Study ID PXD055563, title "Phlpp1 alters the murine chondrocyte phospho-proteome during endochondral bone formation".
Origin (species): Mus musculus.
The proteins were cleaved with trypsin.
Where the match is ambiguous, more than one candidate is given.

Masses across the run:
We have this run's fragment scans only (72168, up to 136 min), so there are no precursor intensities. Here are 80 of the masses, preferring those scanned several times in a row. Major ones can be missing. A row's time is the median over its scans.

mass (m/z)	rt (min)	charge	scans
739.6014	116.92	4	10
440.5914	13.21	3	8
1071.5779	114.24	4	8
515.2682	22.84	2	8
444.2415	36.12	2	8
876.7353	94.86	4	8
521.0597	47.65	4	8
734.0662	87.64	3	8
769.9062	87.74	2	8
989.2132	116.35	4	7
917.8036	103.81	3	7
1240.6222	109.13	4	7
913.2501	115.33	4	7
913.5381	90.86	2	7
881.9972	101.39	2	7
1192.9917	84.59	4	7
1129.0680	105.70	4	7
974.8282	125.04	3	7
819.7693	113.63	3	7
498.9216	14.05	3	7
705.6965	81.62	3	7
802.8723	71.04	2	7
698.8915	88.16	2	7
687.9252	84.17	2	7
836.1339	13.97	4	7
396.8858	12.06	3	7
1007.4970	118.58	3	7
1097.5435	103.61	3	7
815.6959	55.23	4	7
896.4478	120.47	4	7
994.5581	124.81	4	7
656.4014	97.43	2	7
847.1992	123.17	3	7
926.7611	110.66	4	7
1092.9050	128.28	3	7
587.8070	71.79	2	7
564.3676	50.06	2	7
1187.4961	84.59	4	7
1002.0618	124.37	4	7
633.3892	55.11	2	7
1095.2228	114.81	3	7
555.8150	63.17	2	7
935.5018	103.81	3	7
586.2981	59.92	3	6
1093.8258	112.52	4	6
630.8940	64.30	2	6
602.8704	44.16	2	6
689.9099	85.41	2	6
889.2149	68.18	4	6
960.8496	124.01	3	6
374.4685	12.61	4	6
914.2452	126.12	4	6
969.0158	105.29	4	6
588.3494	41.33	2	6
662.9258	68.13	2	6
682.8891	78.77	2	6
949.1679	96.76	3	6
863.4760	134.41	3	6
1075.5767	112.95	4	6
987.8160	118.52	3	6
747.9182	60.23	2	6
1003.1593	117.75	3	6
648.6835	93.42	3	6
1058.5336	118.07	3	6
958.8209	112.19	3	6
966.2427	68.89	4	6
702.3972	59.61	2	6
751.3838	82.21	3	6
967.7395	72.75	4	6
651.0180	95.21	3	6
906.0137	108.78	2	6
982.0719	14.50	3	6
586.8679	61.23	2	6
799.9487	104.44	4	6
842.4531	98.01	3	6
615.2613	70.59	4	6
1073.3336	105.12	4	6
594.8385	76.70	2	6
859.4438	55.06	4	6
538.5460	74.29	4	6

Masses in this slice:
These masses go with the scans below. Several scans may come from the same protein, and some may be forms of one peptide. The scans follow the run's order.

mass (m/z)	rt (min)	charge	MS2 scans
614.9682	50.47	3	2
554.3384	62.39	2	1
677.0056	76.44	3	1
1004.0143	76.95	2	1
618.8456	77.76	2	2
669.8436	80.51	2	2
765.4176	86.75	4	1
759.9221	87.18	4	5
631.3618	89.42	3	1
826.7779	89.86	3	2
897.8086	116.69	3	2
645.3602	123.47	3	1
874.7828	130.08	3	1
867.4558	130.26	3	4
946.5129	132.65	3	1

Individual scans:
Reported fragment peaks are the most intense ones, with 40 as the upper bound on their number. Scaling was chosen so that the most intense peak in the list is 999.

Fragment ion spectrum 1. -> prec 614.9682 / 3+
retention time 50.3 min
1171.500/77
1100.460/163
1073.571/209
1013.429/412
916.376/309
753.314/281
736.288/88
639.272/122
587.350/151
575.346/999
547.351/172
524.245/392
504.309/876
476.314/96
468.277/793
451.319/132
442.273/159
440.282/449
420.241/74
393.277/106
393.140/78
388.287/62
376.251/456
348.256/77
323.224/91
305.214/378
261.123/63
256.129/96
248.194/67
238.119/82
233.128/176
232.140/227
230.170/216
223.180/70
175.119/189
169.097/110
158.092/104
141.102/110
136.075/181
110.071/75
Peptide: (+304.21)-AQAPASPYNDYEGR [near certain, 99%]
Protein: Retinoic acid-induced protein 3 (Gprc5a, Q8BHL4)
Fragment annotation:
575.346  b3
504.309  b2
376.251  b1
1013.429  y8
524.245  y4
305.214  whole tag
916.376  y7
753.314  y6
232.140  y2
175.119  y1
136.075  imm. Y
233.128  int(PY-CO)
547.351  a3
1100.460  y9
639.272  y5
141.102  int(AP-CO)
169.097  int(AP)
158.092  y1-NH3
256.129  int(PAS)
476.314  a2
736.288  y6-NH3
238.119  int(PAS-H2O)
393.140  int(YND)
1171.500  y10
348.256  a1
261.123  int(PY)

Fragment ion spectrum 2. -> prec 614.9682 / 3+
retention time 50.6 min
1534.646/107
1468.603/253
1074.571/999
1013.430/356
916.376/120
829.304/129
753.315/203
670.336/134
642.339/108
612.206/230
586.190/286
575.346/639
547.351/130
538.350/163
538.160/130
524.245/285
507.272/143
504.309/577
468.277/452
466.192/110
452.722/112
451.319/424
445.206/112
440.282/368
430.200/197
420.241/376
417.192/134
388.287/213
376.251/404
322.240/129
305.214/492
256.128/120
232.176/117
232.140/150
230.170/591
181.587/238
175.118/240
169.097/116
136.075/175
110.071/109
Same precursor as scan 1 and at about the same time. Recurring here: that scan's b2, b3, y1, y2, y4, y6, y7 and y8.
Peptide: (+304.21)-AQAPASPYNDYEGR [near certain, 99%]
Protein: Retinoic acid-induced protein 3 (Gprc5a, Q8BHL4)
Fragment annotation:
575.346  b3
504.309  b2
305.214  whole tag
376.251  b1
1013.430  y8
524.245  y4
175.118  y1
753.315  y6
136.075  imm. Y
232.140  y2
547.351  a3
916.376  y7
256.128  int(PAS)

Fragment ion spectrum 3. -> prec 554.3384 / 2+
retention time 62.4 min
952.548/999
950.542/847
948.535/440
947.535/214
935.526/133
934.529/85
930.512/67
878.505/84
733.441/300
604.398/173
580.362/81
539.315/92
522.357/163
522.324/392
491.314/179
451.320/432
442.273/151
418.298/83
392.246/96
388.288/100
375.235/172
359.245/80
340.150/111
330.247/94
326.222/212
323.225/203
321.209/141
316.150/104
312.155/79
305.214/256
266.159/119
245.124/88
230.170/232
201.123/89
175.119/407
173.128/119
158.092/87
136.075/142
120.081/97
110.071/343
Peptide: (+304.21)-SVIELSR [toss-up, 50%] / (+304.21)-SVIEISR [toss-up, 50%]
The I/L forms fit the peaks equally well.
Protein: Conserved oligomeric Golgi complex subunit 4 (Cog4, Q8R1U1) (or a close relative)
Fragment annotation (top candidate):
175.119  y1
733.441  b4
305.214  whole tag
491.314  b2
604.398  b3
375.235  y3
392.246  b1
245.124  y2-NH3
158.092  y1-NH3

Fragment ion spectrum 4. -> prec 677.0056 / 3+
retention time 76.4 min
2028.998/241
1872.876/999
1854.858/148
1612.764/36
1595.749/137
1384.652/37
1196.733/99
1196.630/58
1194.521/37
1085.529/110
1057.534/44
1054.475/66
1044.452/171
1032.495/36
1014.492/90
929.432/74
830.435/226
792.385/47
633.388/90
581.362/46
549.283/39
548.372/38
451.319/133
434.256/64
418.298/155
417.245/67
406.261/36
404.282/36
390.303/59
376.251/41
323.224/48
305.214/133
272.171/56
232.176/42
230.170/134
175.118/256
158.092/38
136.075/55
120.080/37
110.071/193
Peptide: (+304.21)-ELEVAESDGQVELER with a sodium ion in place of a proton (+21.982 Da) (unlocalised) [toss-up, 40%]
Protein: Hsp90 co-chaperone Cdc37 (Cdc37, Q61081), if the peptide is right
Fragment annotation:
175.118  y1
2028.998  precursor
830.435  y7
1595.749  y14
305.214  whole tag
417.245  y3
1054.475  y9
434.256  b1
158.092  y1-NH3
1384.652  b10
1612.764  b12
406.261  a1

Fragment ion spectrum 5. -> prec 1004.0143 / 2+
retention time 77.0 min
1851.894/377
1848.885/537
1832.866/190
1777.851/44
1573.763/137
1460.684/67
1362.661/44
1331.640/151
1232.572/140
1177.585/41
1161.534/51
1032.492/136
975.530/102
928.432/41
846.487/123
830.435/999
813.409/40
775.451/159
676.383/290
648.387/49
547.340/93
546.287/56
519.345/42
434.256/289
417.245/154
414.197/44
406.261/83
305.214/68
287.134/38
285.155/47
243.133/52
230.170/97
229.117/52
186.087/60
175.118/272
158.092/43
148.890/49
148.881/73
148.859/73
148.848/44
Peptide: (+304.21)-ELEVAESDGQVELER [near certain, 99%]
Protein: Hsp90 co-chaperone Cdc37 (Cdc37, Q61081)
Fragment annotation:
830.435  y7
676.383  b3
434.256  b1
175.118  y1
775.451  b4
417.245  y3
1331.640  y12
1232.572  y11
1573.763  y14
1032.492  y9
846.487  b5
975.530  b6
547.340  b2
406.261  a1
305.214  whole tag
1460.684  y13
186.087  int(GQ)
546.287  y4
243.133  int(LE)
229.117  int(EV)
1161.534  y10
648.387  a3
285.155  int(GQV)
1362.661  b10
414.197  int(GQVE)
158.092  y1-NH3
519.345  a2
1177.585  b8
928.432  y8-NH3
813.409  y7-NH3
287.134  y2-NH3

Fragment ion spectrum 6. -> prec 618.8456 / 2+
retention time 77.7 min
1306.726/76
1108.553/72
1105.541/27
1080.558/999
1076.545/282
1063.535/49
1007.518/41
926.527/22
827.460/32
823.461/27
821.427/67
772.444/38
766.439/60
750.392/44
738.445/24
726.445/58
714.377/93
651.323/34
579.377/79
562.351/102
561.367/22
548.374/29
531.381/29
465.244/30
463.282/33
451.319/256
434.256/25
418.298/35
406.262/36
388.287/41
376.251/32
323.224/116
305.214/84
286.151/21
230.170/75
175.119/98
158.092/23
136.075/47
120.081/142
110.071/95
Peptide: (+304.21)-C(+57.02)WVALGAR [very likely, 90%]
Protein: Mannosyl-oligosaccharide glucosidase (Mogs, Q80UM7)
Fragment annotation:
175.119  y1
305.214  whole tag
821.427  b4
750.392  b3
772.444  y7
651.323  b2
465.244  b1
158.092  y1-NH3
286.151  y3-NH3
Likely co-fragmented peptide: (+304.21)-ASVGFGGSC(+57.02)FQK(+304.21) [z=3] - y1 451.319, b2 463.282, b3 562.351, y2 579.377, y3 726.445, b5 766.439, b6 823.461

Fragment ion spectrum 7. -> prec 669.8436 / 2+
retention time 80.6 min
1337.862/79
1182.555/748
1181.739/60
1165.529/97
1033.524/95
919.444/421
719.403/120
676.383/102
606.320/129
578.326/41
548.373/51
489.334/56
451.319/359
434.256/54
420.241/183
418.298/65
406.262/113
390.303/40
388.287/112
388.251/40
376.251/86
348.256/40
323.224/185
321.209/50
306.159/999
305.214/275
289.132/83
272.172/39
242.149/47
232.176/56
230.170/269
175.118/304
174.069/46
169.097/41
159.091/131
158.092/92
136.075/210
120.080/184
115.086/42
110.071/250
Peptide: (+304.21)-DWLQADMR [near certain, 99%]
Protein: Solute carrier family 12 member 2 (Slc12a2, P55012)
Fragment annotation:
306.159  y2
919.444  y7
175.118  y1
305.214  whole tag
420.241  b1
159.091  imm. W
606.320  b2
719.403  b3
1033.524  b6
158.092  y1-NH3
289.132  y2-NH3
242.149  int(LQ)
578.326  a2

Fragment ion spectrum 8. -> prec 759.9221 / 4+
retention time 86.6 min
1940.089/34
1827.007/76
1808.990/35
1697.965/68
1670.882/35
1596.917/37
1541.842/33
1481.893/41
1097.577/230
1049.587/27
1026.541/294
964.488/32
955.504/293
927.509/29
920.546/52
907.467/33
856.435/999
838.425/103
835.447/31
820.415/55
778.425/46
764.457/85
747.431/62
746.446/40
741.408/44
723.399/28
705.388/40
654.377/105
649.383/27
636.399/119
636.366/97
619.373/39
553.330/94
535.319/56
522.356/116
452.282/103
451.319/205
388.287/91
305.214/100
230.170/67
Peptide: (+304.21)-FTTSDVAAIETDK(+304.21)EGVQNAK(+304.21) [near certain, 99%]
Protein: Hexokinase-1 (Hk1, P17710)
Fragment annotation:
856.435  b5
1026.541  b7
955.504  b6
1097.577  b8
451.319  y1
636.399  y3
522.356  y2
654.377  b3
452.282  b1
838.425  b5-H2O
305.214  whole tag
636.366  b3-H2O
553.330  b2
764.457  y4
1827.007  y11
1697.965  y10
747.431  y4-NH3
535.319  b2-H2O
920.546  y6
778.425  int(ETDK(+304.21))
741.408  b4
1481.893  y8
746.446  y4-H2O
619.373  y3-NH3
1596.917  y9
1808.990  y11-H2O
1940.089  y12
927.509  a6
723.399  b4-H2O
649.383  int(TDK(+304.21))
1049.587  y7

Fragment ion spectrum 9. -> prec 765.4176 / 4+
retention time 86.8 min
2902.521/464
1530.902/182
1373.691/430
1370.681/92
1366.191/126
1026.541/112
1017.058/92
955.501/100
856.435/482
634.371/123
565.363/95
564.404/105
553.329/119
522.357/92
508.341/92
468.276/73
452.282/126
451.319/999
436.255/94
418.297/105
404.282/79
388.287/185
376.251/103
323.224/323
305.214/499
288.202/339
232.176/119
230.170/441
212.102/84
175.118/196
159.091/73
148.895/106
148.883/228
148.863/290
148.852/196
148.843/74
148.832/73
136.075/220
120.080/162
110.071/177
Peptide: (+304.21)-FTTSDVAAIETDK(+304.21)EGVQNAK(+304.21) with a sodium ion in place of a proton (+21.982 Da); the site is not settled [toss-up, 40%]
Protein: Hexokinase-1 (Hk1, P17710), if the peptide is right
Fragment annotation:
451.319  y1
305.214  whole tag
856.435  b5
120.080  imm. F
452.282  b1
553.329  b2
1026.541  b7
955.501  b6
1017.058  y13++
522.357  y2

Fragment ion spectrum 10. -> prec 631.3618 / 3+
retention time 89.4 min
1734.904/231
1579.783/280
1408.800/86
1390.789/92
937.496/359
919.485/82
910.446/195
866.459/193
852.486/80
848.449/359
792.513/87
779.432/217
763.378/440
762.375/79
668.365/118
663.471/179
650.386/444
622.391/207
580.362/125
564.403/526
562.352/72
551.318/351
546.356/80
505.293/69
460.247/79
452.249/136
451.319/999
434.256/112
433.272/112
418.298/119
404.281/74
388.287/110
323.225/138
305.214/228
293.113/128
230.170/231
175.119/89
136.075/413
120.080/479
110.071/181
Peptide: unknown

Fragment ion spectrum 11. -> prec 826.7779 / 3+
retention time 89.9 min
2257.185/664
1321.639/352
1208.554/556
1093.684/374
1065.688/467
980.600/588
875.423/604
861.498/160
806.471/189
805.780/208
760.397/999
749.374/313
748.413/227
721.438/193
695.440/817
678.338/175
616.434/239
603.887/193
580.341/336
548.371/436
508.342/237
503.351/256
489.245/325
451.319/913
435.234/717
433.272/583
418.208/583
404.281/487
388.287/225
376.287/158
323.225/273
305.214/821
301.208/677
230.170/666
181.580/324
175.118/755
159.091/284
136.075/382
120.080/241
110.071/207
Peptide: (+304.21)-K(+304.21)ENIIAFDDM(+15.99)IEPYR [very likely, 90%]
Protein: Solute carrier family 12 member 2 (Slc12a2, P55012)
Fragment annotation:
760.397  y6-CH4SO
305.214  whole tag
175.118  y1
435.234  y3
875.423  y7-CH4SO
980.600  b3
418.208  y3-NH3
1208.554  y10-CH4SO
1065.688  a4
136.075  imm. Y
1093.684  b4
1321.639  y11-CH4SO
120.080  imm. F
603.887  b5++

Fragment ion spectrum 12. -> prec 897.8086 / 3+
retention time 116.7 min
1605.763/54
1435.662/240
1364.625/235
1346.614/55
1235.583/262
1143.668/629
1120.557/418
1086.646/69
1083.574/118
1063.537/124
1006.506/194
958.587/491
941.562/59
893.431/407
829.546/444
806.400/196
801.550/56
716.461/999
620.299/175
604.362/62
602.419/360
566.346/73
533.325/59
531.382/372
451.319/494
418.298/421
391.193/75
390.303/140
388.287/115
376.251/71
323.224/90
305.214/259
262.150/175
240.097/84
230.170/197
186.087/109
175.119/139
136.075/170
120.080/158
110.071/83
Peptide: (+304.21)-ILANLEQGLAEDGGLSSVTQESR [near certain, 99%]
Protein: Trafficking protein particle complex subunit 12 (Trappc12, Q8K2L8)
Fragment annotation:
716.461  b4
1143.668  b8
958.587  b6
829.546  b5
418.298  b1
1120.557  y11
893.431  y8
531.382  b2
602.419  b3
1235.583  y12
305.214  whole tag
1435.662  y14
1364.625  y13
806.400  y7
1006.506  y9
620.299  y5
262.150  y2
390.303  a1
175.119  y1
1063.537  y10
186.087  int(AN)
391.193  y3
1086.646  b7
941.562  b6-NH3
801.550  a5
1346.614  y13-H2O
1605.763  y16

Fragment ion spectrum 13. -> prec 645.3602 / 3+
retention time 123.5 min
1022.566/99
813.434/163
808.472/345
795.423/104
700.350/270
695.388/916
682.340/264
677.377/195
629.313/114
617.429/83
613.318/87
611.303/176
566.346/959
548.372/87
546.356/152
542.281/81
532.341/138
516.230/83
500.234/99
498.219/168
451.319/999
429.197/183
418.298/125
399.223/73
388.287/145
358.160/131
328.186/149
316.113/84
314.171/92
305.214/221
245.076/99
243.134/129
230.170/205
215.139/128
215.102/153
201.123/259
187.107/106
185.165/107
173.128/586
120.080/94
Peptide: SLADELALVDVLEDK(+304.21) [near certain, 99%]
Protein: L-lactate dehydrogenase B chain (Ldhb, P16125)
Fragment annotation:
451.319  y1
566.346  y2
695.388  y3
173.128  a2
808.472  y4
700.350  b7
682.340  b7-H2O
201.123  b2
305.214  whole tag
677.377  y3-H2O
429.197  int(LADE)
611.303  b6-H2O
498.219  b5-H2O
813.434  b8
215.102  int(VD)
328.186  int(LVD)
358.160  int(DEL)
243.134  int(EL)
215.139  int(EL-CO)
629.313  b6
187.107  int(VD-CO)
795.423  b8-H2O
1022.566  y6
245.076  int(DE)
314.171  int(ELA)
316.113  int(ADE)
516.230  b5
399.223  int(ALVD)

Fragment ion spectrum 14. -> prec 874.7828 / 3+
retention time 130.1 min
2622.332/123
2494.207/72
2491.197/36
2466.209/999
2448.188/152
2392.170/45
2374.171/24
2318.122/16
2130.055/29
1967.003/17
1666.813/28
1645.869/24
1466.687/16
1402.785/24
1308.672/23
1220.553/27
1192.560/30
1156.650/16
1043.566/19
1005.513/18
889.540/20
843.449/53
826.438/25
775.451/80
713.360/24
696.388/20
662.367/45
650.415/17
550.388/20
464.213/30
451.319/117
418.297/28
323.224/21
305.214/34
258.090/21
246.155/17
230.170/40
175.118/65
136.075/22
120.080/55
Peptide: (+304.21)-GMYGIENEVFLSLPC(+57.02)ILNAR with a sodium ion in place of a proton (+21.982 Da); the site is not settled [very likely, 90%]
Protein: L-lactate dehydrogenase B chain (Ldhb, P16125)
Fragment annotation:
2622.332  precursor
175.118  y1
120.080  imm. F
843.449  y7
305.214  whole tag
1192.560  a8
2130.055  y18
1666.813  b12
1220.553  b8
826.438  b5
1402.785  y12
713.360  b4
1645.869  y14
136.075  imm. Y
1043.566  y9
246.155  y2
1967.003  y17
1466.687  b10
1156.650  y10

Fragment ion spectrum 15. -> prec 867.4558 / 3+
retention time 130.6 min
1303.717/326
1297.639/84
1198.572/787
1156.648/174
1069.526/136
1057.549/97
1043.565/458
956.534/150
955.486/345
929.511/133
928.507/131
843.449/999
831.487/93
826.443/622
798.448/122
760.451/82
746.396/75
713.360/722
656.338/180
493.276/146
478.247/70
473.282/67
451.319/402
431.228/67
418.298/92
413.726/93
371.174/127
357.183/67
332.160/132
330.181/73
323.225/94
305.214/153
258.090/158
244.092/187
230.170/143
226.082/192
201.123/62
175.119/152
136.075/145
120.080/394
Relative to scan 14, this peptide measures about 21.98 Da lighter. The peaks in common include scan 14's b4, b5, y1, y7, y9 and y10. Shifted by that mass: that scan's b8 to 1198.572.
Peptide: (+304.21)-GMYGIENEVFLSLPC(+57.02)ILNAR [near certain, 99%]
Protein: L-lactate dehydrogenase B chain (Ldhb, P16125)
Fragment annotation:
843.449  y7
1198.572  b8
713.360  b4
826.443  b5
1043.565  y9
120.080  imm. F
955.486  b6
1303.717  y11
226.082  int(EN-H2O)
244.092  int(EN)
656.338  b3
1156.648  y10
258.090  int(PC(+57.02))
305.214  whole tag
175.119  y1
956.534  y8
493.276  b2
136.075  imm. Y
1069.526  b7
371.174  int(LPC(+57.02))
798.448  a5
1297.639  b9
746.396  y6
473.282  y4
201.123  int(LS)

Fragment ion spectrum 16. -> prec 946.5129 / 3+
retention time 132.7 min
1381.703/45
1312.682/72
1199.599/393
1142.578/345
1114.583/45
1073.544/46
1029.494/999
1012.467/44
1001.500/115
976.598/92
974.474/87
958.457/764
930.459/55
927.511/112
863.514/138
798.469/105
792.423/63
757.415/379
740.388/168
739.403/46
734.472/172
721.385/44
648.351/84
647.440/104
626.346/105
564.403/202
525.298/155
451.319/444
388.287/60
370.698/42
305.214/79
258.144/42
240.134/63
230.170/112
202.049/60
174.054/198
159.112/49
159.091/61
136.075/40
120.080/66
Peptide: (+304.21)-GYTNW(+31.99)AIGLSVADLIESM(+15.99)LK(+304.21) [very likely, 90%]
Protein: L-lactate dehydrogenase B chain (Ldhb, P16125)
Fragment annotation:
1029.494  b6
958.457  b5
451.319  y1
1199.599  b8
1142.578  b7
564.403  y2
734.472  y4-CH4SO
740.388  b4
525.298  b2
863.514  y5-CH4SO
1001.500  a6
927.511  y5
798.469  y4
626.346  b3
647.440  y3-CH4SO
976.598  y6-CH4SO
305.214  whole tag
1312.682  b9
240.134  int(GLS-H2O)
159.091  imm. W
930.459  a5
1114.583  a7
1381.703  b10-H2O
1012.467  b6-NH3
258.144  int(GLS)
136.075  imm. Y

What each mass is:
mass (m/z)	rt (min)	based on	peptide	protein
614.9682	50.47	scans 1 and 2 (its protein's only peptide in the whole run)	(+304.21)-AQAPASPYNDYEGR	Gprc5a (rests on one peptide)
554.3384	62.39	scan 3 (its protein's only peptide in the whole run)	(+304.21)-SVIELSR (I or L uncertain)	Cog4 (or a close relative) (rests on one peptide)
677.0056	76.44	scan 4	(+304.21)-ELEVAESDGQVELER with a sodium ion in place of a proton (+21.982 Da); the site is not settled (only a guess)	Cdc37, if the peptide is right
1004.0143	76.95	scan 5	(+304.21)-ELEVAESDGQVELER	Cdc37
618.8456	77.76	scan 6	(+304.21)-C(+57.02)WVALGAR	Mogs
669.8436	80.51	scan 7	(+304.21)-DWLQADMR	Slc12a2
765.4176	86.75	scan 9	(+304.21)-FTTSDVAAIETDK(+304.21)EGVQNAK(+304.21) and a sodium ion in place of a proton (+21.982 Da), position not fixed by the fragments (only a guess)	Hk1, if the peptide is right
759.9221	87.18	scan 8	(+304.21)-FTTSDVAAIETDK(+304.21)EGVQNAK(+304.21)	Hk1
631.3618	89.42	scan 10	unknown	-
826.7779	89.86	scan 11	(+304.21)-K(+304.21)ENIIAFDDM(+15.99)IEPYR	Slc12a2
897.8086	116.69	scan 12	(+304.21)-ILANLEQGLAEDGGLSSVTQESR	Trappc12
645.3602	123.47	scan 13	SLADELALVDVLEDK(+304.21)	Ldhb
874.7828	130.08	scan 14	(+304.21)-GMYGIENEVFLSLPC(+57.02)ILNAR with a sodium ion in place of a proton (+21.982 Da) (unlocalised)	Ldhb
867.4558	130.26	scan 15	(+304.21)-GMYGIENEVFLSLPC(+57.02)ILNAR	Ldhb
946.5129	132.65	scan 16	(+304.21)-GYTNW(+31.99)AIGLSVADLIESM(+15.99)LK(+304.21)	Ldhb

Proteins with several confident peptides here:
- Scans 7 and 11: 2 peptides of Solute carrier family 12 member 2 (Slc12a2, P55012). These scans cover residues 884-891 and 1091-1105 of its 1205 residues.
- Scans 13, 14, 15 and 16: 3 peptides of L-lactate dehydrogenase B chain (Ldhb, P16125). These scans cover residues 44-58, 247-266 and 280-299 of its 334 residues.